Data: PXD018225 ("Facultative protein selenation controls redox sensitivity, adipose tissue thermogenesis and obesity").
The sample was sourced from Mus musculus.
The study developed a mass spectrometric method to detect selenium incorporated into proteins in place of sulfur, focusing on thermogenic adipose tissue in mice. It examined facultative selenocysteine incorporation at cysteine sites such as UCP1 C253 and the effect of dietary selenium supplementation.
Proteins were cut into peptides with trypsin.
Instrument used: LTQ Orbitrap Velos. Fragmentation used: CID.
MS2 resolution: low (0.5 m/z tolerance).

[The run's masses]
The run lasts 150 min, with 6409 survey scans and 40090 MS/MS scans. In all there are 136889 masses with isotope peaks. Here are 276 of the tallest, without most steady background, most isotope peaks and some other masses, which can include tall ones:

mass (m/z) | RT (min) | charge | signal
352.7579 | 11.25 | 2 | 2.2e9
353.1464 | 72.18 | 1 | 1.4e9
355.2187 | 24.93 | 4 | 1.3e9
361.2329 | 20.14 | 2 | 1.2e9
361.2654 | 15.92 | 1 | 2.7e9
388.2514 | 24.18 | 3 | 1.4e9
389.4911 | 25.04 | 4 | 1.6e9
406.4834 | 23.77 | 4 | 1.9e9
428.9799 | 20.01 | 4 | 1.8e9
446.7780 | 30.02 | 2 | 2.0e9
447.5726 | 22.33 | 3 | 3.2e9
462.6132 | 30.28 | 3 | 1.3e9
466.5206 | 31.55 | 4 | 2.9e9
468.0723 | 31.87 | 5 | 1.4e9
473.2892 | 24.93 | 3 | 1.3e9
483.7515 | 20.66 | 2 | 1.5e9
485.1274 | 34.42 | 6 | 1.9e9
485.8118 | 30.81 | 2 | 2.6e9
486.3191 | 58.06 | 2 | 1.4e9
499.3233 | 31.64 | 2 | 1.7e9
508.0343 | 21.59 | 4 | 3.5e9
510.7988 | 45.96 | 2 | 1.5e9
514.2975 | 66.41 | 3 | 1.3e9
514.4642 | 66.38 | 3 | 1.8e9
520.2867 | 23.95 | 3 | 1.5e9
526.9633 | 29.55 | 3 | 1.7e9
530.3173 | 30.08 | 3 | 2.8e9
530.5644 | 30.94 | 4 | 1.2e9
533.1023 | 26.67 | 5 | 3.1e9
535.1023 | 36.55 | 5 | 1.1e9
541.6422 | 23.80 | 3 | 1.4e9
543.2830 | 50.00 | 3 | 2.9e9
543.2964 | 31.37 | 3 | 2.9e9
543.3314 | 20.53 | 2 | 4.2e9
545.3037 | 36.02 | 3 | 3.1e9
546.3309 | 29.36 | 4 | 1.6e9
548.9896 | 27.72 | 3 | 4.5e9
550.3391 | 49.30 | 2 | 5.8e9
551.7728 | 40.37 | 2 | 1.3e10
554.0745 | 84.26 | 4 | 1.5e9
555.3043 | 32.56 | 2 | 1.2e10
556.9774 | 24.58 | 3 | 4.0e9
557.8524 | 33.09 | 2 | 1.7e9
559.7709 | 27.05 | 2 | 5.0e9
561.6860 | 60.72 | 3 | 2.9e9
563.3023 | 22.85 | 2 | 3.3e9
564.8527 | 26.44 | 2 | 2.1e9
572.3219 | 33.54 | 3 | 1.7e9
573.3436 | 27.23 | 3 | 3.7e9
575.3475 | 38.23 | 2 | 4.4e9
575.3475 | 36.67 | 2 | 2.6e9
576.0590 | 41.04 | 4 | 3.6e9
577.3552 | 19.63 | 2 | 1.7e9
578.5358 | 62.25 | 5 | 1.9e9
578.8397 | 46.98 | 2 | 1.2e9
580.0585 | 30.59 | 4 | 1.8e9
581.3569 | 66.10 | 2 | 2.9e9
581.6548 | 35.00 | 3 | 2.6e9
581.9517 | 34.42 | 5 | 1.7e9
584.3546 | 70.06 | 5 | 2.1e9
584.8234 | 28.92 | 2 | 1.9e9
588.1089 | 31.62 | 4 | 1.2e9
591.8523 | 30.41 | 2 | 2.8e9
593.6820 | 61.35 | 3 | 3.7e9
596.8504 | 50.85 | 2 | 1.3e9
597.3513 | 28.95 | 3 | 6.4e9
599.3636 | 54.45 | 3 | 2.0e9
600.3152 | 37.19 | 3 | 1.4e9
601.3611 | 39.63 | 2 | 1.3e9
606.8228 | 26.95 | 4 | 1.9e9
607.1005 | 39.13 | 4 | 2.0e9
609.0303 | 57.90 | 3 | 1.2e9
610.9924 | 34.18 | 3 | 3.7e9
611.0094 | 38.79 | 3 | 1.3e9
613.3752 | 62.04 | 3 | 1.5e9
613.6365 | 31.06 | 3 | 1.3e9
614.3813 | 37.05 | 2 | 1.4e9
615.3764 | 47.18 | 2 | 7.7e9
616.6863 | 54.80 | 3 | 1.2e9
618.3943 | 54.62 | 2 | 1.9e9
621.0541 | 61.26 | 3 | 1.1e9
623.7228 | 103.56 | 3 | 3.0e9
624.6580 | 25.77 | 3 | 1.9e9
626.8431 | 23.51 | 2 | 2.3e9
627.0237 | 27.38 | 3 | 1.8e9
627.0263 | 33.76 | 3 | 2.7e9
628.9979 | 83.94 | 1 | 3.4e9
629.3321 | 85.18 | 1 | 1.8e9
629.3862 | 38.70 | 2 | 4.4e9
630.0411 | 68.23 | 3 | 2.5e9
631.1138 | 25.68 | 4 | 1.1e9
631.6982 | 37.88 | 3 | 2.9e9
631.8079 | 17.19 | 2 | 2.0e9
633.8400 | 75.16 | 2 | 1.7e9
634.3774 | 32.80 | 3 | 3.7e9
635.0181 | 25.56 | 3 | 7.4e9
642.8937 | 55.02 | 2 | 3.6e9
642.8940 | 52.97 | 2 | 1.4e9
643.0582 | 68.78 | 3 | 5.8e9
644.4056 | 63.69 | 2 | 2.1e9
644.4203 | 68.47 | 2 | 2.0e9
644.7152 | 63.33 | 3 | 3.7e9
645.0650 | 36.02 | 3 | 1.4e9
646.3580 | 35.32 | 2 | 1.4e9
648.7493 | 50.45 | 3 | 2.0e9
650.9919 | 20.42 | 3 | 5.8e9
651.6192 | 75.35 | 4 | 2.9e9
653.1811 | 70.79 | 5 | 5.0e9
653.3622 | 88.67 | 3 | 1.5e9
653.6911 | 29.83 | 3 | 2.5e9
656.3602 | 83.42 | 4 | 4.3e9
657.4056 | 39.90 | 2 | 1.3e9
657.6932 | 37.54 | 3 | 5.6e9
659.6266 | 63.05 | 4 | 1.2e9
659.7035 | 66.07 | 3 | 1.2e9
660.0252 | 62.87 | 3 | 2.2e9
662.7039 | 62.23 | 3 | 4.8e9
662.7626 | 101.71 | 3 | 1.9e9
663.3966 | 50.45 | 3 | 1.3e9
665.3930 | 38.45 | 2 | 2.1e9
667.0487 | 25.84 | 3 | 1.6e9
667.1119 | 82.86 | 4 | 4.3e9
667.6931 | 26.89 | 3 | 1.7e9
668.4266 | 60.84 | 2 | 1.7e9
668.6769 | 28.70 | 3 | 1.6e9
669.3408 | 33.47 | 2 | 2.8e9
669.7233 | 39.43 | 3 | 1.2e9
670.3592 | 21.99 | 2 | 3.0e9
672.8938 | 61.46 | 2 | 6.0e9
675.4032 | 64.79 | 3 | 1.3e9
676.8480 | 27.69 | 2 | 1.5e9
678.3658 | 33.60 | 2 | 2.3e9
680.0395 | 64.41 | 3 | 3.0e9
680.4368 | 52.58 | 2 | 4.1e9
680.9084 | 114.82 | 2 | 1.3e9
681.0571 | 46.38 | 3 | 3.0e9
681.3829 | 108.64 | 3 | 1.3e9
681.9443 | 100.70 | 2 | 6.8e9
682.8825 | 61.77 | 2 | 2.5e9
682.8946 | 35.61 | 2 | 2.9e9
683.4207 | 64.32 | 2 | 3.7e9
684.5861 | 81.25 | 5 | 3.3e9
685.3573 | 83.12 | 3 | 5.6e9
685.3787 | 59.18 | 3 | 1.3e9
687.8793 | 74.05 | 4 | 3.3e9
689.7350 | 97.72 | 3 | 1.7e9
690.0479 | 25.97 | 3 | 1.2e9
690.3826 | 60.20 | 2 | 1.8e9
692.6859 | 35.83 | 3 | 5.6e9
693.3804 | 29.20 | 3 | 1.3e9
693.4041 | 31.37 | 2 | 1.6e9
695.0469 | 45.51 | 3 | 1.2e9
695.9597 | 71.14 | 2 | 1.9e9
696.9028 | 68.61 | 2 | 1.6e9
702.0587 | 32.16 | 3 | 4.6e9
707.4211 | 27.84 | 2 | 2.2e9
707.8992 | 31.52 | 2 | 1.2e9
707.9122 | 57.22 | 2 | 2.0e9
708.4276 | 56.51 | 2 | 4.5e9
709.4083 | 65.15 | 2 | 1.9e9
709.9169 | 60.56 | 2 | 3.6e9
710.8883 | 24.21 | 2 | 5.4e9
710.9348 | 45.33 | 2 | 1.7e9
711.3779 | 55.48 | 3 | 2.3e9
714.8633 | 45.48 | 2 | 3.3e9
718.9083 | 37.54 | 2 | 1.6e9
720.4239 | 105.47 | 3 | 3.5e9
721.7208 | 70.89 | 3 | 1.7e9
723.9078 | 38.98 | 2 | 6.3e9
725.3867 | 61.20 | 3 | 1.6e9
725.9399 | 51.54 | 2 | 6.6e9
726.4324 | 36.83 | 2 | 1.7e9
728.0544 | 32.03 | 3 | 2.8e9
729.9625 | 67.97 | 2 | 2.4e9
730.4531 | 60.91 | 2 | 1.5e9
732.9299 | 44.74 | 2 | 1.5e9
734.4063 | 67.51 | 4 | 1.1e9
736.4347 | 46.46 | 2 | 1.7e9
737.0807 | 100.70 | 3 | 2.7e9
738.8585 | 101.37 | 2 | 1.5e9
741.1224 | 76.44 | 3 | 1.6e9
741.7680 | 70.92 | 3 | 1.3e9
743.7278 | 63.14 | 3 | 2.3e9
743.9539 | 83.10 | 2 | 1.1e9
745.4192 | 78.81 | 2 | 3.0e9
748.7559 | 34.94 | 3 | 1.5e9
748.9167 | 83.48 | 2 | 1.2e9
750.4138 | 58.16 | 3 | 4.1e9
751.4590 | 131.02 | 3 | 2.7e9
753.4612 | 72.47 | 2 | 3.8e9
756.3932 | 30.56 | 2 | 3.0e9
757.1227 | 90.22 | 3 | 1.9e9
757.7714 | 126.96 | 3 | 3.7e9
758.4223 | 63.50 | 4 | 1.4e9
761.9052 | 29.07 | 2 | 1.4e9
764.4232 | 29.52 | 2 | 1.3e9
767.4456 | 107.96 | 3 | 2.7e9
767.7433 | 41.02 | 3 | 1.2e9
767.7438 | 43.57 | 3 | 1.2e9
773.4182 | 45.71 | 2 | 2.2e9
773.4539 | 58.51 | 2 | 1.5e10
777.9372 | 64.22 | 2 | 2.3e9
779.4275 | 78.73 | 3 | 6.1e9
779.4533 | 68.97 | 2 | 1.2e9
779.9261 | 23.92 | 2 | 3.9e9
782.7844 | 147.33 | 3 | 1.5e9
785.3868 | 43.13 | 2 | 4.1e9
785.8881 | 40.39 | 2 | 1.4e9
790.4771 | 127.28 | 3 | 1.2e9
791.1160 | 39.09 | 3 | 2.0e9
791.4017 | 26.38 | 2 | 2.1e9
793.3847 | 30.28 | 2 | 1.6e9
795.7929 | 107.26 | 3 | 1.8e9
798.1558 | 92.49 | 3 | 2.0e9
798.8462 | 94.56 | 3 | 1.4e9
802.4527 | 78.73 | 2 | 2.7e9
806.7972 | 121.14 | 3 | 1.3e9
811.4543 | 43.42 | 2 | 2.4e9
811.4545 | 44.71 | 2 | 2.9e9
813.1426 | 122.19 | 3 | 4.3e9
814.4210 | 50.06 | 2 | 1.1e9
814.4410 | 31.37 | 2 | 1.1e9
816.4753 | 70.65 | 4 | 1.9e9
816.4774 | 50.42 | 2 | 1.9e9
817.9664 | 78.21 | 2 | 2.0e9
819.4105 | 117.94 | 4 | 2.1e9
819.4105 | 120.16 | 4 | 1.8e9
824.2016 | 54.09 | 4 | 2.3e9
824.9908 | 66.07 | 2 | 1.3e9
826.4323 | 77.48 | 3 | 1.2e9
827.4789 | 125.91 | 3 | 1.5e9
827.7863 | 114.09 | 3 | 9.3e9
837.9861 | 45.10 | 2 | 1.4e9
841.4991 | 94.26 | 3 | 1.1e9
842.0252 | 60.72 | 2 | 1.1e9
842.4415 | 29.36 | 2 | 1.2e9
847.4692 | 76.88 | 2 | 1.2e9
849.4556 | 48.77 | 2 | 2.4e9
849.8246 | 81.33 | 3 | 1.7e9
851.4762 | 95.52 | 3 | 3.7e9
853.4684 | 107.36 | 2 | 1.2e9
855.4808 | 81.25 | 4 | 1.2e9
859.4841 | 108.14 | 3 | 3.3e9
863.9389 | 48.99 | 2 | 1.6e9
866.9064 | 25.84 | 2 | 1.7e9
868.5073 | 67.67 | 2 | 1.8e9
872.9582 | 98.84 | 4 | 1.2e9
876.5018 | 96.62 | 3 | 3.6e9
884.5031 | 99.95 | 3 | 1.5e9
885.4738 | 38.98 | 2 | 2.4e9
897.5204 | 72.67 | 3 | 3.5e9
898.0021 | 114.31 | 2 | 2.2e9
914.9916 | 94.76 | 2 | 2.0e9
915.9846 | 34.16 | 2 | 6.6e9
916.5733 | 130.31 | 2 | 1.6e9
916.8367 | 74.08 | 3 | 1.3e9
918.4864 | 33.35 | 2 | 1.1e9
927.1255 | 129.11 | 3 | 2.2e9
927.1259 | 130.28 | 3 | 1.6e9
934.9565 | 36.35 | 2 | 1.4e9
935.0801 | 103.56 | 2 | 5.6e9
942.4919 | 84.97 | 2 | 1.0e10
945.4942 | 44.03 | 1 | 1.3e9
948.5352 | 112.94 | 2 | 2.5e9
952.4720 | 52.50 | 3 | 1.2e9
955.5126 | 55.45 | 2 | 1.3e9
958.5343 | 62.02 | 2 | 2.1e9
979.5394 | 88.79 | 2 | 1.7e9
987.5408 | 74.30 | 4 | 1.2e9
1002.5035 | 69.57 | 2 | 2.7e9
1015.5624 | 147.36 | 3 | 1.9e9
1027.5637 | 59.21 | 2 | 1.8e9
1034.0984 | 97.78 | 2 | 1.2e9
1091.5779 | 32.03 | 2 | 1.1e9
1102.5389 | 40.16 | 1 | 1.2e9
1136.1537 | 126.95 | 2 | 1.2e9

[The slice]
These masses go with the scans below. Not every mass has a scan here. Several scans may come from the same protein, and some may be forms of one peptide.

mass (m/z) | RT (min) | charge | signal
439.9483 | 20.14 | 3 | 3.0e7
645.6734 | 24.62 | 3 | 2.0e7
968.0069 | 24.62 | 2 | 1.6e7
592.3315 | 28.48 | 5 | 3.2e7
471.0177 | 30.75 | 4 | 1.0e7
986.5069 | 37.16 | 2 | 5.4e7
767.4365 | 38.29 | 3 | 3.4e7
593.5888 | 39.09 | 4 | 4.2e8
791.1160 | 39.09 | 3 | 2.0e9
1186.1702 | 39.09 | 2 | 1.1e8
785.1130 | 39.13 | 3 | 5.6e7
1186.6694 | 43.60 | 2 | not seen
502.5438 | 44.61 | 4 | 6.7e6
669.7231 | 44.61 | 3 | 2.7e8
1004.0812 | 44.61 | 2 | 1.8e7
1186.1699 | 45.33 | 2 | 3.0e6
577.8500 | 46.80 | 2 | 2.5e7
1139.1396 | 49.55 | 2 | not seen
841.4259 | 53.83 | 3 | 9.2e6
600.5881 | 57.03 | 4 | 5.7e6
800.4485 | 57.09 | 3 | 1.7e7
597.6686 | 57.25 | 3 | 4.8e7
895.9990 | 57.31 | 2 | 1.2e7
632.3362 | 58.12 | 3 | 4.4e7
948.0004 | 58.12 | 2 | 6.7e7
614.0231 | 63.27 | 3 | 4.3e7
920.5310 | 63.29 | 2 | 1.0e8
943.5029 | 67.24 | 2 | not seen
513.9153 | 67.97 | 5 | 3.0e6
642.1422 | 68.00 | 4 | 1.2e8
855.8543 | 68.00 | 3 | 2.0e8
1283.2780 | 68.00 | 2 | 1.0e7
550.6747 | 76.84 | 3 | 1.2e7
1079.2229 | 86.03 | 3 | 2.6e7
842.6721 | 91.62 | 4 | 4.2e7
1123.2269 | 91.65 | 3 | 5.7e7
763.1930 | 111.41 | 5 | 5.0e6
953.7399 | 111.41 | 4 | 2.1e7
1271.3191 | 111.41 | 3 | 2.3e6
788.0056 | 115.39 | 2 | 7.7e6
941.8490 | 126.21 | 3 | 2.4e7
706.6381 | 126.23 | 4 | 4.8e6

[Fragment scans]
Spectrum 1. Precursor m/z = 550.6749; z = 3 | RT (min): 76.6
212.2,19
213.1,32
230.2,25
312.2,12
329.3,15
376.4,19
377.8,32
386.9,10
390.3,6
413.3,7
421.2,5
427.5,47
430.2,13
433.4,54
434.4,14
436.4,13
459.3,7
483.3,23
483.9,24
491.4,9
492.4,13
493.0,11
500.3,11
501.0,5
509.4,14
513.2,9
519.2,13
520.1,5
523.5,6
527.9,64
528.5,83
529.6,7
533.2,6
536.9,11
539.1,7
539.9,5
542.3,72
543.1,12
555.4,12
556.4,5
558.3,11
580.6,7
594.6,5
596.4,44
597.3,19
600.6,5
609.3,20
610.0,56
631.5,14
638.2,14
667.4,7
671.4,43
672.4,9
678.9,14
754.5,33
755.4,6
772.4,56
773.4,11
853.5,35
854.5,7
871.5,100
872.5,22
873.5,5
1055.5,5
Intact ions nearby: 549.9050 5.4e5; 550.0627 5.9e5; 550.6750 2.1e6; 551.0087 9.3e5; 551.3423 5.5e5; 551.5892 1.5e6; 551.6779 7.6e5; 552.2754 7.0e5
Putative IDs:
1) (tmt)-VIIPPSFAYGK(tmt)	strong
Peak annotations: 329.3 b1 | 376.4 y1 | 433.4 y2 | 434.4 y2 isotope | 483.3 b7-H2O++ | 492.4 b7++ | 500.3 y7++ | 519.2 b8-H2O++ | 527.9 b8++ | 555.4 b3 | 556.4 b3 isotope | 596.4 y3 | 597.3 y3 isotope | 600.6 b9-H2O++ | 609.3 b9++ | 638.2 b10++ | 667.4 y4

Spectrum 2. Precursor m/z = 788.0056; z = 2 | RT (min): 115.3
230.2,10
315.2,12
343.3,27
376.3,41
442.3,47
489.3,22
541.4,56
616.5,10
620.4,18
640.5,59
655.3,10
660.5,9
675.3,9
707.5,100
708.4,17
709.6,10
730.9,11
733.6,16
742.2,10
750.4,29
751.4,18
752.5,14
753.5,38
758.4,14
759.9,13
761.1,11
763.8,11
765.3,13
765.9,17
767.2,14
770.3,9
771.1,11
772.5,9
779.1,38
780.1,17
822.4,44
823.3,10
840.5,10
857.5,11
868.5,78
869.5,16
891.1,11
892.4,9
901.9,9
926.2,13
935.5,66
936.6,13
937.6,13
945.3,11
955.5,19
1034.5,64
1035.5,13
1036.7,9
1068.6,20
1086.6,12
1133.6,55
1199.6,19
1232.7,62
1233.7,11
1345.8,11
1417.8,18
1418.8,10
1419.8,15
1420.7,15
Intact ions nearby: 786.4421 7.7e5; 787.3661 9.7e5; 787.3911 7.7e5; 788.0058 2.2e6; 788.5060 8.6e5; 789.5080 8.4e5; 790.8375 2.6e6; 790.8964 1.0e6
Putative IDs:
1) (tmt)-IVVVLDSMIK(tmt)	very strong
Peak annotations: 315.2 a1 | 343.3 b1 | 376.3 y1 | 442.3 b2 | 489.3 y2 | 541.4 b3 | 620.4 y3 | 640.5 b4 | 707.5 y4 | 708.4 y4 isotope | 753.5 b5 | 779.1 parent-H2O++ | 822.4 y5 | 823.3 y5 isotope | 868.5 b6 | 869.5 b6 isotope | 935.5 y6 | 936.6 y6 isotope | 937.6 b7-H2O | 955.5 b7 | 1034.5 y7 | 1035.5 y7 isotope | 1068.6 b8-H2O | 1086.6 b8 | 1133.6 y8 | 1199.6 b9 | 1232.7 y9 | 1233.7 y9 isotope

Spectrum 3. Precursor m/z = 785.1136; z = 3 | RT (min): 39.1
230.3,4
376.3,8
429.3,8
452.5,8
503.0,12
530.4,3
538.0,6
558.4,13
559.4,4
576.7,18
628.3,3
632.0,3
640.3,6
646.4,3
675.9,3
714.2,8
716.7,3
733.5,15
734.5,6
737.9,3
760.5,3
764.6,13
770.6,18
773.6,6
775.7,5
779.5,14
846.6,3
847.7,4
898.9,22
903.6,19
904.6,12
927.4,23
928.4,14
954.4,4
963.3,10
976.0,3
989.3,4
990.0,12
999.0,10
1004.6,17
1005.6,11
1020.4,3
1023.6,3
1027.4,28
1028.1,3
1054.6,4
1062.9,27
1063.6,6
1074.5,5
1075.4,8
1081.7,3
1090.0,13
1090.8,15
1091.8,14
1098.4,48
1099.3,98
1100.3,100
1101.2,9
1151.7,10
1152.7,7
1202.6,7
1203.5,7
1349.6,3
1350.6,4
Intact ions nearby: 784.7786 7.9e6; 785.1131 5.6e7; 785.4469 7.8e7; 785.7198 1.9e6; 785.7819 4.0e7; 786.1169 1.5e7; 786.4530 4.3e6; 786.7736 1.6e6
Putative IDs:
1) (tmt)-AGAESD(-h2o)GQFQFTGIK(tmt)K(tmt)	moderate
2) (tmt)-AGAES(-h2o)DGQFQFTGIK(tmt)K(tmt)	very weak
The peaks do not settle the modification site.
Peak annotations (first sequence): 376.3 y1 | 429.3 b3 | 452.5 y4++ | 503.0 y5++ | 558.4 b4 | 559.4 b4 isotope | 576.7 y6++ | 640.3 y7++ | 733.5 y2 | 734.5 y2 isotope | 779.5 parent-H2O+++ | 846.6 y3 | 898.9 y12++ | 903.6 y4 | 904.6 y4 isotope | 927.4 b8 | 928.4 b8 isotope | 963.3 y13++ | 999.0 y14++ | 1004.6 y5 | 1005.6 y5 isotope | 1027.4 y15++ | 1074.5 b9 | 1151.7 y6 | 1152.7 y6 isotope | 1202.6 b10 | 1349.6 b11

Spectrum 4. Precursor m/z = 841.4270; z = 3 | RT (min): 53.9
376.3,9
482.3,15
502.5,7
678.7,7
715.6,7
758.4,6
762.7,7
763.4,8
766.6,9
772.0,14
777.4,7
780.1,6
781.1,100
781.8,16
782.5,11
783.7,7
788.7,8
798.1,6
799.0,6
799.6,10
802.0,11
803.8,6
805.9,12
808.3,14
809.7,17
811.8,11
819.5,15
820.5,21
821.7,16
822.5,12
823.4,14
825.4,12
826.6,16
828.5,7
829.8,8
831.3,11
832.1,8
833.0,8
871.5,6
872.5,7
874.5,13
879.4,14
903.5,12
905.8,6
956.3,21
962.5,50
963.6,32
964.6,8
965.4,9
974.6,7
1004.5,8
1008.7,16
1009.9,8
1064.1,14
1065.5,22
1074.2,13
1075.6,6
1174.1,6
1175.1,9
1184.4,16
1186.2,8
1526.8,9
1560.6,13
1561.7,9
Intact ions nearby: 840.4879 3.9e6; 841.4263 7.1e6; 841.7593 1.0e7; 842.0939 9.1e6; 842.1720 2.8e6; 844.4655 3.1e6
Putative IDs:
1) (tmt)-MSEPEAETN(deam)GGNLPVTASMK(tmt)	moderate
2) (tmt)-MSEPEAETNGGN(deam)LPVTASMK(tmt)	very weak
The peaks do not settle the modification site.
Peak annotations (first sequence): 376.3 y1 | 766.6 y5 | 772.0 b13-H2O++ | 781.1 b13++ | 820.5 b14-H2O++ | 825.4 y14++ | 829.8 b14++ | 874.5 b6 | 879.4 b15++ | 962.5 y7 | 963.6 y7 isotope | 1008.7 b18++ | 1074.2 b19++ | 1075.6 y8 | 1560.6 b13 | 1561.7 b13 isotope

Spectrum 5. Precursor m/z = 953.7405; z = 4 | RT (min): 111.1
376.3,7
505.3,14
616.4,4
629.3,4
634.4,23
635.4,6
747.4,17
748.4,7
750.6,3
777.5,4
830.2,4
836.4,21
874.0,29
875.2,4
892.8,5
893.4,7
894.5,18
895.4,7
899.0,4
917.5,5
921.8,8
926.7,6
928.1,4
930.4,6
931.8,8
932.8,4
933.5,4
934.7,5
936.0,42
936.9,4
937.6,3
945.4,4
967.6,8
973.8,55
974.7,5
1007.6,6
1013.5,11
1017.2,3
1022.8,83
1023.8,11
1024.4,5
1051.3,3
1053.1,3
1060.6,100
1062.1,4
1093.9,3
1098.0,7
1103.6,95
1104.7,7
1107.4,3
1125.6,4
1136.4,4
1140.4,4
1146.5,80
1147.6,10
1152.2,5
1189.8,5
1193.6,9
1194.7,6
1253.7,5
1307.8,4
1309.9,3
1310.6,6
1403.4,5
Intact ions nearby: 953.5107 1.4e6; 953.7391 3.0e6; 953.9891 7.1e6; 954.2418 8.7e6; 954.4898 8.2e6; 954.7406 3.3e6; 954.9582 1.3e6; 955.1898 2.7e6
Putative IDs:
1) (tmt)-AAAADHRQELIEC(nem)VANSDEQLGELFLEEK(tmt)	very strong
Peak annotations: 376.3 y1 | 505.3 y2 | 616.4 y3-H2O | 629.3 b5 | 634.4 y3 | 635.4 y3 isotope | 747.4 y4 | 836.4 b20+++ | 874.0 b21+++ | 894.5 y5 | 895.4 y5 isotope | 936.0 b23+++ | 973.8 b24+++ | 1007.6 y6 | 1022.8 b25+++ | 1060.6 b26+++ | 1103.6 b27+++ | 1146.5 b28+++ | 1189.8 b19++ | 1193.6 y8 | 1194.7 y8 isotope | 1253.7 b20++

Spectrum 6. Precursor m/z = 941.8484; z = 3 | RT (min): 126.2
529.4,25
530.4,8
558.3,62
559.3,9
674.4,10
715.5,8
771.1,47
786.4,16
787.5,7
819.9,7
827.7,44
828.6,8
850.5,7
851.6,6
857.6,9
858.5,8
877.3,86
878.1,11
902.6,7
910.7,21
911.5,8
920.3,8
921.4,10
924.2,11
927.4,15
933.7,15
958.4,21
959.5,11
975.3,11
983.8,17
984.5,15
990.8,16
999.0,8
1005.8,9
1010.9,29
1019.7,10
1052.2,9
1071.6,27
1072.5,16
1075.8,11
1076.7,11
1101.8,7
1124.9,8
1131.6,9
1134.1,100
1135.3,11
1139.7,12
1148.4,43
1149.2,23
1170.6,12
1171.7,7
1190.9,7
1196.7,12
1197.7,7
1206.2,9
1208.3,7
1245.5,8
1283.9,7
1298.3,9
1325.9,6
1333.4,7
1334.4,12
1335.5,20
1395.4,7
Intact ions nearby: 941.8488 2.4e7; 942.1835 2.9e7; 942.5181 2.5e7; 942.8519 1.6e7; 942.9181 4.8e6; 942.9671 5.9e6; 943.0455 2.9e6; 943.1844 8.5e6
Putative IDs:
1) (tmt)-ALDWEREPSVQLVLTALDGGTPAR	very strong
Peak annotations: 529.4 b3 | 530.4 b3 isotope | 558.3 y6 | 559.3 y6 isotope | 715.5 b4 | 771.1 b11++ | 786.4 y8 | 787.5 y8 isotope | 827.7 b12++ | 857.6 y9 | 877.3 b13++ | 933.7 b14++ | 958.4 y10 | 959.5 y10 isotope | 984.5 b15++ | 990.8 y19++ | 1019.7 b16++ | 1071.6 y11 | 1072.5 y11 isotope | 1134.1 b18++ | 1148.4 y21++ | 1170.6 y12 | 1171.7 y12 isotope | 1190.9 b20++ | 1283.9 y13

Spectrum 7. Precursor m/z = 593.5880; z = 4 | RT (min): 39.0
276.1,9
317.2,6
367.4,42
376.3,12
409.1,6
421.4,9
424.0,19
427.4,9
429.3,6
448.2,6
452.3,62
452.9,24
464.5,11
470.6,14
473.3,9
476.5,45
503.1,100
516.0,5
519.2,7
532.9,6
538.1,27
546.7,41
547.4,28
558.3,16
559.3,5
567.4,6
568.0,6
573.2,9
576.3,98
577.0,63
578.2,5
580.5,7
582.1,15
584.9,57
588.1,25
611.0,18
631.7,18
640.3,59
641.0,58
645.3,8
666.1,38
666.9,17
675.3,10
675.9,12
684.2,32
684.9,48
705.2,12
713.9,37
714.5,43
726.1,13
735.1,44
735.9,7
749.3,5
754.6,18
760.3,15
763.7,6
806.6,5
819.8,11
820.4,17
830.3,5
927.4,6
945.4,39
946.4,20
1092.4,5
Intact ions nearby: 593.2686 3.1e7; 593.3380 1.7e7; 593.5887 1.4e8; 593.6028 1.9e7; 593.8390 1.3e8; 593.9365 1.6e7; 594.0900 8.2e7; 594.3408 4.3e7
Putative IDs:
1) (tmt)-AGAESDGQFQFTGIK(tmt)K(tmt)	very strong
Peak annotations: 367.4 y2++ | 376.3 y1 | 424.0 y3++ | 429.3 b3 | 452.3 y4++ | 464.5 b8-H2O++ | 473.3 b8++ | 476.5 y8+++ | 503.1 y5++ | 519.2 y9+++ | 538.1 y10+++ or b9-H2O++ | 546.7 b9++ | 558.3 b4 | 559.3 b4 isotope | 576.3 y11+++ or y6++ | 611.0 b10++ | 645.3 b5 | 684.2 b11++ | 705.2 y8-H2O++ | 713.9 y8++ | 726.1 b12-H2O++ | 735.1 b12++ | 754.6 b13-H2O++ | 760.3 b6 | 763.7 b13++ | 806.6 y10++ | 819.8 b14++ | 927.4 b8-H2O | 945.4 b8 | 946.4 b8 isotope | 1092.4 b9

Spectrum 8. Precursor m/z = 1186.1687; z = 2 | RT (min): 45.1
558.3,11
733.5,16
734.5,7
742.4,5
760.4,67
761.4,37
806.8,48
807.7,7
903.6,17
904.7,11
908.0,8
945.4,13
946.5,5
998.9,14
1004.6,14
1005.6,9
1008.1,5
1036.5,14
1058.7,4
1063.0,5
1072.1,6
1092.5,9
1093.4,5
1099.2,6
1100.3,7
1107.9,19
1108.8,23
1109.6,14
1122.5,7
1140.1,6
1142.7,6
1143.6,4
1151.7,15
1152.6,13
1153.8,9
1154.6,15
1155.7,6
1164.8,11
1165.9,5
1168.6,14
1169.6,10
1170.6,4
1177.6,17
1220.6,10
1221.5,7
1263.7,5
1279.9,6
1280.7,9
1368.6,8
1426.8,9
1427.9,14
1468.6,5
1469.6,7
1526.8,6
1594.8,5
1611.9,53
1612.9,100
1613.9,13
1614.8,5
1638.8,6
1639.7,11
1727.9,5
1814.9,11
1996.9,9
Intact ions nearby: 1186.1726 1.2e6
The same neutral mass as scan 7, at another charge, but 6 min later. Recurring here: scan 7's b4, b6, b8, b9 and y10++.
Putative IDs:
1) (tmt)-AGAESDGQFQFTGIK(tmt)K(tmt)	very strong
Peak annotations: 558.3 b4 | 733.5 y2 | 734.5 y2 isotope | 742.4 b6-H2O | 760.4 b6 | 761.4 b6 isotope | 806.8 y10++ | 903.6 y4 | 904.7 y4 isotope | 908.0 y12++ | 945.4 b8 | 946.5 b8 isotope | 1004.6 y5 | 1005.6 y5 isotope | 1036.5 y15++ | 1092.5 b9 | 1093.4 b9 isotope | 1151.7 y6 | 1152.6 y6 isotope | 1220.6 b10 | 1221.5 b10 isotope | 1279.9 y7 | 1426.8 y8 | 1468.6 b12 | 1594.8 y10-NH3 | 1611.9 y10 | 1638.8 b14 | 1996.9 y14-NH3

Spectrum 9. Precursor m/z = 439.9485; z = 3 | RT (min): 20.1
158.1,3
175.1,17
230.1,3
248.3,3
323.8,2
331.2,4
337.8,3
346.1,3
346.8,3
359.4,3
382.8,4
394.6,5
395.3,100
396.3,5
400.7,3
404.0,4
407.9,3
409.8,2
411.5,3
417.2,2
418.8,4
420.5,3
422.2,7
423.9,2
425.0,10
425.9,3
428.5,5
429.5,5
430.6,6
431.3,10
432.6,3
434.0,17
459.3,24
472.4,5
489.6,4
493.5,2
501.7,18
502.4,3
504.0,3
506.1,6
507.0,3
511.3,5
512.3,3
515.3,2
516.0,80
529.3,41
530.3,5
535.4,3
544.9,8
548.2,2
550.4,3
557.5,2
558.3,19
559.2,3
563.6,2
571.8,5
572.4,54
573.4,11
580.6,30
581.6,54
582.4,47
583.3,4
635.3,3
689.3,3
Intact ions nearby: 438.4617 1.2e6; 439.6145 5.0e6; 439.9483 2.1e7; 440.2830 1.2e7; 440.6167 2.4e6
Putative IDs:
1) (tmt)-SK(tmt)DQLIR	very strong
Peak annotations: 175.1 y1 | 395.3 b3++ | 434.0 parent-H2O+++ | 459.3 b4++ | 501.7 y6++ | 516.0 b5++ | 529.3 y4 | 530.3 y4 isotope | 572.4 b6++

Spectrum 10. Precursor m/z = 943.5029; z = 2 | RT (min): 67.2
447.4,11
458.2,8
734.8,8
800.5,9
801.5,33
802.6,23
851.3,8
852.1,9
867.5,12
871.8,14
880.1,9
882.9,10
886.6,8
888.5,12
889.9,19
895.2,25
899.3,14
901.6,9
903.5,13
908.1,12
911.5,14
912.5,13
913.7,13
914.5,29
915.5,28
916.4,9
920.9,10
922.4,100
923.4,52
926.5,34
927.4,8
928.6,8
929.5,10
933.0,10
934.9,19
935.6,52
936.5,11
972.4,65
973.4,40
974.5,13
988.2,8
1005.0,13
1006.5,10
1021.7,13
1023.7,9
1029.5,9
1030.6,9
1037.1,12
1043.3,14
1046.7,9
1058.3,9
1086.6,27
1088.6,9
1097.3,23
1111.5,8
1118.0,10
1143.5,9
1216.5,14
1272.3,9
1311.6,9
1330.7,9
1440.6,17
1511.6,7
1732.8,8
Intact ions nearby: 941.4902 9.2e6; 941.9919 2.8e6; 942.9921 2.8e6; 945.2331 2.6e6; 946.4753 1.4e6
Putative IDs:
1) (tmt)-C(nem)VNWDLPQEAK(tmt)	strong
Peak annotations: 447.4 y2 | 458.2 b1 | 801.5 y5 | 914.5 y6 | 972.4 b5 | 973.4 b5 isotope | 1029.5 y7 | 1311.6 y9-H2O

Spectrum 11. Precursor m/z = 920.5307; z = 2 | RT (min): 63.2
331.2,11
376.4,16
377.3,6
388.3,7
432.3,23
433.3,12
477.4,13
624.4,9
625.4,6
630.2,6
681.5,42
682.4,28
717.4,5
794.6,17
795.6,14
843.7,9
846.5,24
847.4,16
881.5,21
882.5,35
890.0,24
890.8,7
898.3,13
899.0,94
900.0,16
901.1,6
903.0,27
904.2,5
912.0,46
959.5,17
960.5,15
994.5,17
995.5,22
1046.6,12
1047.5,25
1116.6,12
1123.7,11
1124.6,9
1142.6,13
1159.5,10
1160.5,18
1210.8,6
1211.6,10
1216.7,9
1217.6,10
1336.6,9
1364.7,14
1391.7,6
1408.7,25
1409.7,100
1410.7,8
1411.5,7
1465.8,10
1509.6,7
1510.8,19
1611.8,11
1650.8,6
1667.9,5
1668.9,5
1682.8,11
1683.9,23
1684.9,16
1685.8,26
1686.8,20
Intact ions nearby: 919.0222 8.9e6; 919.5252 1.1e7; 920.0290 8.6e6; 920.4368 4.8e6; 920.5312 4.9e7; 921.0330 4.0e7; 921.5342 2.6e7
Putative IDs:
1) (tmt)-TTPTSELSLGFTK(tmt)	very strong
Peak annotations: 331.2 b1 | 376.4 y1 | 432.3 b2 | 477.4 y2 | 624.4 y3 | 630.2 b4 | 681.5 y4 | 717.4 b5 | 794.6 y5 | 846.5 b6 | 847.4 b6 isotope | 881.5 y6 | 959.5 b7 | 994.5 y7 | 1046.6 b8 | 1123.7 y8 | 1124.6 y8 isotope | 1159.5 b9 | 1210.8 y9 | 1216.7 b10 | 1391.7 y11-NH3 | 1408.7 y11 | 1509.6 y12

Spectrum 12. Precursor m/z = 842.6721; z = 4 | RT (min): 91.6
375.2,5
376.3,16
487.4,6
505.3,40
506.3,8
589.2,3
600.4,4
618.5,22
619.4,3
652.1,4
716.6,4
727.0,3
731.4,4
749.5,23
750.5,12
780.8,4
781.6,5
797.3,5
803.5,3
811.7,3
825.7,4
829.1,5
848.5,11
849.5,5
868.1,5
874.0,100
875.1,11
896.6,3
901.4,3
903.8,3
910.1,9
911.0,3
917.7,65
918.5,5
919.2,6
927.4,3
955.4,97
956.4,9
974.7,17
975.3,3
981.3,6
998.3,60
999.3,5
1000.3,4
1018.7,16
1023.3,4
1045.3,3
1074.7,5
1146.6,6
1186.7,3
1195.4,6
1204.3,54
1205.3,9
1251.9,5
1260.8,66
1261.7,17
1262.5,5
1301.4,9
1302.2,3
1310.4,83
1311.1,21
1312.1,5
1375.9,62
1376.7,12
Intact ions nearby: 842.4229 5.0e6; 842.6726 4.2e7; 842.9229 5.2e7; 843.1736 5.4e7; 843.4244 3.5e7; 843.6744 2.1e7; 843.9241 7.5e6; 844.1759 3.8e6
Putative IDs:
1) (tmt)-IPHIPGTLEDEEEEEDNDDIVMLEK(tmt)	very strong
Peak annotations: 375.2 y4++ | 376.3 y1 | 487.4 y2-H2O | 505.3 y2 | 506.3 y2 isotope | 600.4 y3-H2O | 618.5 y3 | 619.4 y3 isotope | 716.6 b11++ | 731.4 y4-H2O | 749.5 y4 | 750.5 y4 isotope | 780.8 b12++ | 848.5 y5 | 849.5 y5 isotope | 910.1 b14++ | 974.7 b15++ | 1204.3 b19++ | 1260.8 b20++ | 1301.4 b21-H2O++ | 1310.4 b21++ | 1375.9 b22++

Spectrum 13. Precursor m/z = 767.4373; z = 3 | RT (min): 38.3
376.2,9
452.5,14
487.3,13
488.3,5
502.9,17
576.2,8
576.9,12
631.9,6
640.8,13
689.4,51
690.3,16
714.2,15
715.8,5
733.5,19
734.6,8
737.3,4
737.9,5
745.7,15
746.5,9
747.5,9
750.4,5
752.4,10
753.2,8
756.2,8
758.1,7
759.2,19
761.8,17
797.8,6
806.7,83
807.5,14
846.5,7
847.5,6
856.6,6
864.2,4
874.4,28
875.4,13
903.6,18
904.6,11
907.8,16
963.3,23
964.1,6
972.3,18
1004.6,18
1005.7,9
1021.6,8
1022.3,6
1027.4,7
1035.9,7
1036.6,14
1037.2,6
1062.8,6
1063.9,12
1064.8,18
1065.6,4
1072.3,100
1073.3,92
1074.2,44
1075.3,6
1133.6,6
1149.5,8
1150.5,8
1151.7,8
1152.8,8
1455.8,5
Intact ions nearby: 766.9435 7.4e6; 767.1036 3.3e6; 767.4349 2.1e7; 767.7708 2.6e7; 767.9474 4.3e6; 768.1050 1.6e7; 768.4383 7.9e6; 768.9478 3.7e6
Against scan 8, the neutral mass is about 71.03 Da lighter. The peaks in common include scan 8's y2, y4, y5, y10++ and y12++. Shifted by that mass: scan 8's b4 to 487.3 (b3 here), b6 to 689.4 (b5 here), b8 to 874.4 (b7 here), b9 to 1021.6 (b8 here), b10 to 1149.5 (b9 here).
Putative IDs:
1) (tmt)-GAESDGQFQFTGIK(tmt)K(tmt)	very strong
Peak annotations: 376.2 y1 | 452.5 y4++ | 487.3 b3 | 488.3 b3 isotope | 689.4 b5 | 690.3 b5 isotope | 714.2 y8++ | 733.5 y2 | 734.6 y2 isotope | 761.8 parent-H2O+++ | 806.7 y10++ | 864.2 y11++ | 874.4 b7 | 875.4 b7 isotope | 903.6 y4 | 904.6 y4 isotope | 907.8 y12++ | 963.3 b14++ or y13-H2O++ | 972.3 y13++ | 1004.6 y5 | 1005.7 y5 isotope | 1021.6 b8 | 1149.5 b9

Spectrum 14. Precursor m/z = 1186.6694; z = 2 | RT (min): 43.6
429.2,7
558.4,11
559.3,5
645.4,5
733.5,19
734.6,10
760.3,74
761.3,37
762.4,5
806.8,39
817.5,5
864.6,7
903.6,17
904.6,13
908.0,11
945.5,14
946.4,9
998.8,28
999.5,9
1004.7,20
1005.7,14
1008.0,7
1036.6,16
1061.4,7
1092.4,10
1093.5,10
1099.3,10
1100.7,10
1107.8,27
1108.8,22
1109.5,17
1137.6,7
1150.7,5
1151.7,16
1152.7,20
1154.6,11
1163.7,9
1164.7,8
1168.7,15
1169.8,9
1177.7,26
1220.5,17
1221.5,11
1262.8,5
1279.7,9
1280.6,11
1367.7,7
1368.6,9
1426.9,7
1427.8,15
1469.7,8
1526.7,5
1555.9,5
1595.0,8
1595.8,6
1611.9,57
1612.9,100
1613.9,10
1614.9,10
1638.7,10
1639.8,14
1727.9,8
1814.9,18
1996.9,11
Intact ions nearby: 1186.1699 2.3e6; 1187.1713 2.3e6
Compared with scan 7, the neutral mass is about 1.00 Da heavier. Recurring here: that scan's b3, b4, b5, b6 and y10++.
Putative IDs:
1) (tmt)-AGAESDGQ(deam)FQFTGIK(tmt)K(tmt)	weak
2) (tmt)-AGAESDGQFQ(deam)FTGIK(tmt)K(tmt)	weak
Peak annotations (first sequence): 429.2 b3 | 558.4 b4 | 559.3 b4 isotope | 645.4 b5 | 733.5 y2 | 734.6 y2 isotope | 760.3 b6 | 761.3 b6 isotope | 806.8 y10++ | 817.5 b7 | 864.6 y11++ | 903.6 y4 | 908.0 y12++ | 946.4 b8 | 1004.7 y5 | 1005.7 y5 isotope | 1008.0 y14++ | 1036.6 y15++ | 1093.5 b9 | 1151.7 y6 | 1177.7 parent-H2O++ | 1262.8 y7-NH3 | 1279.7 y7 | 1368.6 b11 | 1426.9 y8 | 1469.7 b12 | 1526.7 b13 | 1555.9 y9 | 1595.0 y10-H2O | 1612.9 y10 | 1613.9 y10 isotope | 1639.8 b14 | 1727.9 y11 | 1814.9 y12 | 1996.9 b15

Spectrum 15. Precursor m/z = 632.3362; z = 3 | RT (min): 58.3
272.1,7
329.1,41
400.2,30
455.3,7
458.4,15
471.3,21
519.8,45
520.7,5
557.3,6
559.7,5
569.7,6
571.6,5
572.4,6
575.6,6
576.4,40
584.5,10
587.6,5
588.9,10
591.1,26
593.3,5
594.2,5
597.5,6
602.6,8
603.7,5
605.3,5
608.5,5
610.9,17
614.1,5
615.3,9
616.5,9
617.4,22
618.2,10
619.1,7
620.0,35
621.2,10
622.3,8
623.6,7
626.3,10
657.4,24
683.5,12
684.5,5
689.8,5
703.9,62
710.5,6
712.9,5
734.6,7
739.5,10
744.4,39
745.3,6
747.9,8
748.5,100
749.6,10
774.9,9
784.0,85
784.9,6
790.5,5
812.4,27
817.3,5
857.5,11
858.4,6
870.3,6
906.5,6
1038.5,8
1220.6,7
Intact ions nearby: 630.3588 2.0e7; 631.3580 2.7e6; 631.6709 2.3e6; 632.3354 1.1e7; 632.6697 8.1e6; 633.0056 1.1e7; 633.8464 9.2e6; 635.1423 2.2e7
Putative IDs:
1) (tmt)-EVPAGPEELSWAAGPR	very strong
Peak annotations: 272.1 y2 | 329.1 y3 | 400.2 y4 | 458.4 b2 | 471.3 y5 | 519.8 b8++ | 576.4 b9++ | 610.9 b10-H2O++ | 620.0 b10++ | 657.4 y6 | 683.5 b5 | 684.5 b5 isotope | 703.9 b11-H2O++ | 712.9 b11++ | 739.5 b12-H2O++ | 744.4 y7 | 745.3 y7 isotope | 748.5 b12++ | 774.9 b13-H2O++ | 784.0 b13++ | 812.4 b14++ | 857.5 y8 | 858.4 y8 isotope | 1038.5 b8 | 1220.6 b10-H2O

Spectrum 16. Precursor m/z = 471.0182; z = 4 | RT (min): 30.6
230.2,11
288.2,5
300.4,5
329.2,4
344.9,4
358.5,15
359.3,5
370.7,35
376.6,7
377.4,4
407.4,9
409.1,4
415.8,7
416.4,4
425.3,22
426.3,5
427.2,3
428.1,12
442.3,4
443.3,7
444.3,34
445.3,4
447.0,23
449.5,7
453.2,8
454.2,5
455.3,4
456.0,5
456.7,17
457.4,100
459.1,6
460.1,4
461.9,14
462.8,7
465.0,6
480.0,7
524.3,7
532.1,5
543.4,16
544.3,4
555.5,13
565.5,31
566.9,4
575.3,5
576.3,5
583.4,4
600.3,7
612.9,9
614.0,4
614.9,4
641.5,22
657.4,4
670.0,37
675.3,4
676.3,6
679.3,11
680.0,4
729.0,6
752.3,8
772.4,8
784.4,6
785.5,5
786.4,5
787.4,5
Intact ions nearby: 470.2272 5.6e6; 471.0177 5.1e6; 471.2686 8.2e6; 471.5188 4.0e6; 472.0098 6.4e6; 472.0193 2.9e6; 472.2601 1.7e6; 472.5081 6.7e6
Putative IDs:
1) (tmt)-VDVGGDK(tmt)C(nem)VHLR	very strong
Peak annotations: 288.2 y2 | 370.7 y6+++ | 425.3 y3 | 428.1 y8+++ | 444.3 b2 | 445.3 b2 isotope | 447.0 y9+++ | 524.3 y4 | 543.4 b3 | 544.3 b3 isotope | 555.5 y6++ | 565.5 b7++ | 600.3 b4 | 612.9 y7++ | 641.5 y8++ | 657.4 b5 | 670.0 y9++ | 679.3 b8++ | 752.3 y5 | 772.4 b6

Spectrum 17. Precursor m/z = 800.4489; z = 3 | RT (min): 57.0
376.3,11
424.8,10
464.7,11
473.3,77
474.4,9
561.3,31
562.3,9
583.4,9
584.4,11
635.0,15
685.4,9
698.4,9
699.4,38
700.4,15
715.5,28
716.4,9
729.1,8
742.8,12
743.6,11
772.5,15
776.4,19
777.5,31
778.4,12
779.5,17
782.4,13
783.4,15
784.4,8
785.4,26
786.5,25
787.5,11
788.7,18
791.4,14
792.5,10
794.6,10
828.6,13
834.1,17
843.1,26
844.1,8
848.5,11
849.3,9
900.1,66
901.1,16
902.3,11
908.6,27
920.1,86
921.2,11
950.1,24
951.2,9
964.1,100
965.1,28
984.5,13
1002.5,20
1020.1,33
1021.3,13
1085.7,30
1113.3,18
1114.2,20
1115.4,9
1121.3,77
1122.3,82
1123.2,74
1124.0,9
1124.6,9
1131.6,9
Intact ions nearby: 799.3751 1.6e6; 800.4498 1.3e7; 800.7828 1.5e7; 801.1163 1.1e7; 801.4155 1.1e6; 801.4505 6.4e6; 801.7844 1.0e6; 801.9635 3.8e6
Putative IDs:
1) (tmt)-MAEMRPPLIESSINQPK(tmt)	very strong
Peak annotations: 376.3 y1 | 424.8 b5++ | 473.3 y2 | 474.4 y2 isotope | 561.3 b3 | 562.3 b3 isotope | 583.4 y3-H2O | 584.4 y3-NH3 | 635.0 b9++ | 698.4 y4-NH3 | 699.4 b10++ | 715.5 y4 | 716.4 y4 isotope | 776.4 y12++ | 777.5 b12-H2O++ | 794.6 parent-H2O+++ | 828.6 y5 | 843.1 b13++ | 848.5 b5 | 900.1 b14++ | 920.1 y14++ | 964.1 b15++ | 984.5 y15++ or y7-H2O | 1002.5 y7 | 1020.1 y16++ | 1131.6 y8

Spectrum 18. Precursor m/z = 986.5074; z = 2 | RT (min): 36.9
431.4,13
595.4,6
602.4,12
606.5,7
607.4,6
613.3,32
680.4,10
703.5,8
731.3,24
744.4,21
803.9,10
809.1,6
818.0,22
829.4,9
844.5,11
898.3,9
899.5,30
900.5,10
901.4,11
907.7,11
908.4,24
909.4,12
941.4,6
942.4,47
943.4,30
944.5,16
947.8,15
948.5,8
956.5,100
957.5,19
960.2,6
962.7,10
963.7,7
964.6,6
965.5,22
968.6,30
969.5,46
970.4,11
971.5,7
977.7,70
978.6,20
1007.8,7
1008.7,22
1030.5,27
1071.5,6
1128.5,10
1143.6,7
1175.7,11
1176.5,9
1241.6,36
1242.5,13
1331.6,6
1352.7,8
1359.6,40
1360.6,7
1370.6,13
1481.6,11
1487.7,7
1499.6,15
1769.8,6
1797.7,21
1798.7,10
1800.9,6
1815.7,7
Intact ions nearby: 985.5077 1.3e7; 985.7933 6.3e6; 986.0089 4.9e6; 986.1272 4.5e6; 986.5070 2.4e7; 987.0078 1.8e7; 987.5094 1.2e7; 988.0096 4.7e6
Putative IDs:
1) (tmt)-SREELGELSEQFYR	very strong
Peak annotations: 602.4 b3 | 613.3 y4 | 680.4 b10++ | 703.5 a4 | 731.3 b4 | 744.4 b11++ | 818.0 b12++ | 829.4 y6 | 844.5 b5 | 899.5 b13++ | 901.4 b6 | 942.4 y7 | 943.4 y7 isotope | 977.7 parent-H2O++ | 1030.5 b7 | 1071.5 y8 | 1128.5 y9 | 1143.6 b8 | 1241.6 y10 | 1242.5 y10 isotope | 1331.6 a10 | 1352.7 y11-H2O | 1359.6 b10 | 1360.6 b10 isotope | 1370.6 y11 | 1481.6 y12-H2O | 1487.7 b11 | 1499.6 y12 | 1769.8 a13 | 1797.7 b13 | 1798.7 b13 isotope

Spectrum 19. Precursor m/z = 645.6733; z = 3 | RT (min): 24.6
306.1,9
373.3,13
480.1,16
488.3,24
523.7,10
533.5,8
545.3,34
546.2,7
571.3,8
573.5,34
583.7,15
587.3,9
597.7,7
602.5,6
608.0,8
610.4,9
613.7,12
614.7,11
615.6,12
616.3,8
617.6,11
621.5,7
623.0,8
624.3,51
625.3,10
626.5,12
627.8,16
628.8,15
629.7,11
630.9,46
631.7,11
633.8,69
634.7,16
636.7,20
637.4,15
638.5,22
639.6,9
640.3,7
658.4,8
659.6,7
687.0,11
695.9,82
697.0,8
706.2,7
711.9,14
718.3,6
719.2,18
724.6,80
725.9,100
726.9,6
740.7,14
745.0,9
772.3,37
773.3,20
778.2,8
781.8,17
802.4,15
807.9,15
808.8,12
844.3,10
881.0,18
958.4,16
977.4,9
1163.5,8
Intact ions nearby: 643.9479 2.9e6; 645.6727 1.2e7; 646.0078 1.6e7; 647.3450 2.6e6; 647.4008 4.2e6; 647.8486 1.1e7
Putative IDs:
1) (tmt)-QSSVSSTASVNLGDPTR	strong
Peak annotations: 373.3 y3 | 480.1 y9++ or b8-H2O++ | 488.3 y4 | 523.7 b9-H2O++ | 545.3 y5 | 546.2 y5 isotope | 573.5 b10-H2O++ | 640.3 y6-H2O | 658.4 y6 | 687.0 b12-H2O++ | 695.9 b12++ | 718.3 b5 | 724.6 b13++ | 772.3 y7 | 773.3 y7 isotope | 781.8 b14++ | 881.0 b16++ | 958.4 y9 | 977.4 b8 | 1163.5 b10

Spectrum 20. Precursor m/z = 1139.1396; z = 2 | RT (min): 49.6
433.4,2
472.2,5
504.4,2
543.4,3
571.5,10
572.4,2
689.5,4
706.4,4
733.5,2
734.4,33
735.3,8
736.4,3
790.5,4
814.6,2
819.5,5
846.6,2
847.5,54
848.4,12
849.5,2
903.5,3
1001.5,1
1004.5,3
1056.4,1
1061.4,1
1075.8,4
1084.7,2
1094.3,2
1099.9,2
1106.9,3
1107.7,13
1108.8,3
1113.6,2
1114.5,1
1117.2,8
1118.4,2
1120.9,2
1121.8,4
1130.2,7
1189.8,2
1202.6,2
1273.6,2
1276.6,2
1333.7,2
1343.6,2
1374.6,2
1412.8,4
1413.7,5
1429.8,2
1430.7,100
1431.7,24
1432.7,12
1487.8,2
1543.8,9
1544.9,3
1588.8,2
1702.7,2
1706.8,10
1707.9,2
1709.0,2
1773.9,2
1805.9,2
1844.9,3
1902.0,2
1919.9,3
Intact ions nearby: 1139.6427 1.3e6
Putative IDs:
1) (tmt)-QNVYIPGSNATLTNAAGK(tmt)	very strong
Peak annotations: 472.2 b2 | 504.4 y3 | 543.4 a3 | 571.5 b3 | 572.4 b3 isotope | 689.5 y5 | 706.4 a4 | 734.4 b4 | 735.3 b4 isotope | 790.5 y6 | 819.5 a5 | 847.5 b5 | 848.4 b5 isotope | 903.5 y7 | 1001.5 b7 | 1004.5 y8 | 1130.2 parent-H2O++ | 1189.8 y10 | 1202.6 b9 | 1273.6 b10 | 1374.6 b11 | 1412.8 y13-H2O | 1413.7 y13-NH3 | 1430.7 y13 | 1431.7 y13 isotope | 1487.8 b12 | 1543.8 y14 | 1544.9 y14 isotope | 1588.8 b13 | 1706.8 y15 | 1707.9 y15 isotope | 1773.9 b15 | 1844.9 b16 | 1919.9 y17

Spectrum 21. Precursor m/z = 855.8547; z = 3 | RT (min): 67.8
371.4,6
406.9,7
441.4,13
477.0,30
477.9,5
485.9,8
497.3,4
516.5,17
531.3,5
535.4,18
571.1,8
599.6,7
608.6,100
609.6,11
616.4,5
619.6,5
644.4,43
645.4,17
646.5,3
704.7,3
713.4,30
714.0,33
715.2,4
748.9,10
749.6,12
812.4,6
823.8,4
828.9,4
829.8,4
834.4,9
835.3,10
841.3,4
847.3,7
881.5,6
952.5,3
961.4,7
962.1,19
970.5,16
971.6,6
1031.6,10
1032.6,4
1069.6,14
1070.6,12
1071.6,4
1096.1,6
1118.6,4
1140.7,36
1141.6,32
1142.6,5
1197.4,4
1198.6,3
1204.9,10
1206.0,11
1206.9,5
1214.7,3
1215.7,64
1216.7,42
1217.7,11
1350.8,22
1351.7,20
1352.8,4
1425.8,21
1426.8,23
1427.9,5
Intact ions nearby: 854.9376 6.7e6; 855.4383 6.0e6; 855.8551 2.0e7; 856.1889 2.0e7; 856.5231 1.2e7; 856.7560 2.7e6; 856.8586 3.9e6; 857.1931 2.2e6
Putative IDs:
1) (tmt)-GPFLPASAVAPIPSPSNK(tmt)K(tmt)	very strong
Peak annotations: 516.5 y5++ | 531.3 b3 | 535.4 b9++ | 571.1 b10++ | 608.6 y7++ | 616.4 a4 | 644.4 b4 | 645.4 b4 isotope | 713.4 y9++ | 748.9 y10++ | 812.4 b6 | 834.4 y12++ | 881.5 b7-H2O | 970.5 b8 | 971.6 b8 isotope | 1031.6 y5 | 1032.6 y5 isotope | 1069.6 b9 | 1096.1 b18++ | 1118.6 y6 | 1140.7 b10 | 1141.6 b10 isotope | 1215.7 y7 | 1216.7 y7 isotope | 1350.8 b12 | 1351.7 b12 isotope | 1425.8 y9 | 1426.8 y9 isotope

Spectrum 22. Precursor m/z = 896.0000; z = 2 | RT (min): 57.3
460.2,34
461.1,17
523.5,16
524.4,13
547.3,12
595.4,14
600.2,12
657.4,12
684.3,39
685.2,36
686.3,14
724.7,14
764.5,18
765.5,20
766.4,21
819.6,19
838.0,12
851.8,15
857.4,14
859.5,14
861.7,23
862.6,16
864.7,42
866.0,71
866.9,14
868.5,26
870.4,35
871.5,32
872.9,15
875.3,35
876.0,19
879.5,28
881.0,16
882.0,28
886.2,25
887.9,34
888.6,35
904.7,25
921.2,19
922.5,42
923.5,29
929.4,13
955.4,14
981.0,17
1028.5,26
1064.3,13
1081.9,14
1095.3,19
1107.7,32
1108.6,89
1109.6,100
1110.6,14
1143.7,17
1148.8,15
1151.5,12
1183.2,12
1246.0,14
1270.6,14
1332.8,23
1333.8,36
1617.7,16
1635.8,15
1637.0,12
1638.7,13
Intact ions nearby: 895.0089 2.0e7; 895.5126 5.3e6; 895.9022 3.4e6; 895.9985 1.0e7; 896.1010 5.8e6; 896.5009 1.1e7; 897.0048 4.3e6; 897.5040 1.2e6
Putative IDs:
1) (tmt)-DDSHPFVGLAFK(tmt)	strong
Peak annotations: 460.2 b2 | 523.5 y2 | 547.3 b3 | 684.3 b4 | 764.5 y5 | 887.9 parent-NH3++ | 1107.7 y8

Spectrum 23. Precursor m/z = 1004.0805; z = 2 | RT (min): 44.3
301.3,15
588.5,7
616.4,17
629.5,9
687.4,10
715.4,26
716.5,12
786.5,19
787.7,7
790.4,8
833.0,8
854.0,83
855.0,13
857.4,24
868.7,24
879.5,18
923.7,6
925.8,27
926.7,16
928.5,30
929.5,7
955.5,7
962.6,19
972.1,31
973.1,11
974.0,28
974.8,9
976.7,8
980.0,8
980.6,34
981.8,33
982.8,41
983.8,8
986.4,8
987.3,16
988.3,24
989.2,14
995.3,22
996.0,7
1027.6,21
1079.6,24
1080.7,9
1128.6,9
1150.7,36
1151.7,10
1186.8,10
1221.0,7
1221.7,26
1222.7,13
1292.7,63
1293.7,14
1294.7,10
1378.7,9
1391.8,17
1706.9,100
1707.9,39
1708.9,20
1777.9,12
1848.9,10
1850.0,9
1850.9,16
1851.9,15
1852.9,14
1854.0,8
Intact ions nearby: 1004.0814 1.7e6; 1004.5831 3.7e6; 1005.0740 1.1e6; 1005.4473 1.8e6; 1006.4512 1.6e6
Putative IDs:
1) (tmt)-APSMVAAAVTYSK(tmt)PR	very strong
Peak annotations: 301.3 b1 | 588.5 a4 | 616.4 b4 | 629.5 y3 | 687.4 a5 | 715.4 b5 | 716.5 y4 | 786.5 b6 | 787.7 b6 isotope | 854.0 y14++ | 857.4 b7 | 868.7 b13++ | 879.5 y5 | 928.5 b8 | 929.5 b8 isotope | 962.6 y6-H2O | 980.6 y6 | 995.3 parent-H2O++ | 996.0 parent-NH3++ | 1027.6 b9 | 1079.6 y7 | 1080.7 y7 isotope | 1128.6 b10 | 1150.7 y8 | 1151.7 y8 isotope | 1221.7 y9 | 1222.7 y9 isotope | 1292.7 y10 | 1293.7 y10 isotope | 1378.7 b12 | 1391.8 y11 | 1706.9 y14 | 1707.9 y14 isotope

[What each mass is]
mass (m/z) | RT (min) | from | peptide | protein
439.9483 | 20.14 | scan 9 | (tmt)-SK(tmt)DQLIR | Atpaf2
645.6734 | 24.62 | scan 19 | (tmt)-QSSVSSTASVNLGDPTR | Erbin
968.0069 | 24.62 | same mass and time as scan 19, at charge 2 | (tmt)-QSSVSSTASVNLGDPTR | Erbin
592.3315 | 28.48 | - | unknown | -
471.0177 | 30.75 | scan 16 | (tmt)-VDVGGDK(tmt)C(nem)VHLR | Cstb
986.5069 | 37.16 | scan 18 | (tmt)-SREELGELSEQFYR | Lonp2
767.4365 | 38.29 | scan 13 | (tmt)-GAESDGQFQFTGIK(tmt)K(tmt) | Atp5mk
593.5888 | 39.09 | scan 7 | (tmt)-AGAESDGQFQFTGIK(tmt)K(tmt) | Atp5mk
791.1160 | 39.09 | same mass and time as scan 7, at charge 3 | (tmt)-AGAESDGQFQFTGIK(tmt)K(tmt) | Atp5mk
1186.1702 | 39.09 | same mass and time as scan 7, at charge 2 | (tmt)-AGAESDGQFQFTGIK(tmt)K(tmt) | Atp5mk
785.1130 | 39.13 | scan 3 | (tmt)-AGAESD(-h2o)GQFQFTGIK(tmt)K(tmt) (uncertain) | Atp5mk, if the peptide is right
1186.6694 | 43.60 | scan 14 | (tmt)-AGAESDGQ(deam)FQFTGIK(tmt)K(tmt) (uncertain) | Atp5mk
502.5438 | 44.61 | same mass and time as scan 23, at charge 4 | (tmt)-APSMVAAAVTYSK(tmt)PR | Atp5mg
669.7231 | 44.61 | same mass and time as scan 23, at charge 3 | (tmt)-APSMVAAAVTYSK(tmt)PR | Atp5mg
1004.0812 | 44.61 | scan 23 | (tmt)-APSMVAAAVTYSK(tmt)PR | Atp5mg
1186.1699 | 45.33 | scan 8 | (tmt)-AGAESDGQFQFTGIK(tmt)K(tmt) | Atp5mk
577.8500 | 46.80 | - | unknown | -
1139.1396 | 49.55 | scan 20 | (tmt)-QNVYIPGSNATLTNAAGK(tmt) | Pcdhga7
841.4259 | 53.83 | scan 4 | (tmt)-MSEPEAETN(deam)GGNLPVTASMK(tmt) (uncertain) | Erbin, if the peptide is right
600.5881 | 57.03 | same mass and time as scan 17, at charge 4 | (tmt)-MAEMRPPLIESSINQPK(tmt) | Erbin
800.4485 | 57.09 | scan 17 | (tmt)-MAEMRPPLIESSINQPK(tmt) | Erbin
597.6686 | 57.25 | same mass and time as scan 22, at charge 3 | (tmt)-DDSHPFVGLAFK(tmt) | Gfm1
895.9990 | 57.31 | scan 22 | (tmt)-DDSHPFVGLAFK(tmt) | Gfm1
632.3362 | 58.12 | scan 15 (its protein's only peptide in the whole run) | (tmt)-EVPAGPEELSWAAGPR | Abcb6 (rests on one peptide)
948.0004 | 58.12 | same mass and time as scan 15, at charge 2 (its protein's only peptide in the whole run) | (tmt)-EVPAGPEELSWAAGPR | Abcb6 (rests on one peptide)
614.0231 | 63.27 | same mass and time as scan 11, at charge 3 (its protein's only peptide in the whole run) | (tmt)-TTPTSELSLGFTK(tmt) | Mpeg1 (rests on one peptide)
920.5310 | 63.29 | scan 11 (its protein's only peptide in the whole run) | (tmt)-TTPTSELSLGFTK(tmt) | Mpeg1 (rests on one peptide)
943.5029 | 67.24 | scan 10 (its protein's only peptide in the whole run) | (tmt)-C(nem)VNWDLPQEAK(tmt) | Pik3c3 (rests on one peptide)
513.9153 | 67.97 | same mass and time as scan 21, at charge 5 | (tmt)-GPFLPASAVAPIPSPSNK(tmt)K(tmt) | Tbrg4
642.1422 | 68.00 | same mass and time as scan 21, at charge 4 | (tmt)-GPFLPASAVAPIPSPSNK(tmt)K(tmt) | Tbrg4
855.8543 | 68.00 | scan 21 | (tmt)-GPFLPASAVAPIPSPSNK(tmt)K(tmt) | Tbrg4
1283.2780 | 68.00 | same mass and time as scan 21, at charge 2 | (tmt)-GPFLPASAVAPIPSPSNK(tmt)K(tmt) | Tbrg4
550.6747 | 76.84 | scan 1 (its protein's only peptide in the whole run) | (tmt)-VIIPPSFAYGK(tmt) | Fkbp7 (rests on one peptide)
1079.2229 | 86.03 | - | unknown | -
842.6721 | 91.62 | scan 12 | (tmt)-IPHIPGTLEDEEEEEDNDDIVMLEK(tmt) | Lonp2
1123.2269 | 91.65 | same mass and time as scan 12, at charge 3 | (tmt)-IPHIPGTLEDEEEEEDNDDIVMLEK(tmt) | Lonp2
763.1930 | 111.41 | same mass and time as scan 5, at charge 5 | (tmt)-AAAADHRQELIEC(nem)VANSDEQLGELFLEEK(tmt) | Gfm1
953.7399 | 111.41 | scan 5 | (tmt)-AAAADHRQELIEC(nem)VANSDEQLGELFLEEK(tmt) | Gfm1
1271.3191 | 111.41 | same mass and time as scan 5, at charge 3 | (tmt)-AAAADHRQELIEC(nem)VANSDEQLGELFLEEK(tmt) | Gfm1
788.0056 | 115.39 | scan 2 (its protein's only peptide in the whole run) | (tmt)-IVVVLDSMIK(tmt) | Wdr45b (rests on one peptide)
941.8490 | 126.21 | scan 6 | (tmt)-ALDWEREPSVQLVLTALDGGTPAR | a variant or close relative of Pcdhga7
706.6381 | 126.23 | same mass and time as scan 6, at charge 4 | (tmt)-ALDWEREPSVQLVLTALDGGTPAR | a variant or close relative of Pcdhga7

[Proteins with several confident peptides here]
- Scans 5 and 22: 2 peptides of Elongation factor G, mitochondrial (Gfm1, Q8K0D5). These scans cover residues 245-273 and 348-359 of its 751 residues.
- Scans 6 and 20: 2 peptides of Protocadherin gamma subfamily A, 7 (Pcdhga7, Q6DD96) or of its close relatives.
- Scans 7, 8, 13 and 14: 2 peptides of ATP synthase F(0) complex subunit k, mitochondrial (Atp5mk, Q78IK2). These scans cover residues 2-17 of its 58 residues. Scan 3 may belong here too.
- Scans 12 and 18: 2 peptides of Lon protease homolog 2, peroxisomal (Lonp2, Q9DBN5). These scans cover residues 139-152 and 251-275 of its 852 residues.
- Scans 17 and 19: 2 peptides of Erbin (Erbin, Q80TH2). These scans cover residues 606-622 and 1075-1091 of its 1402 residues. Scan 4 may belong here too.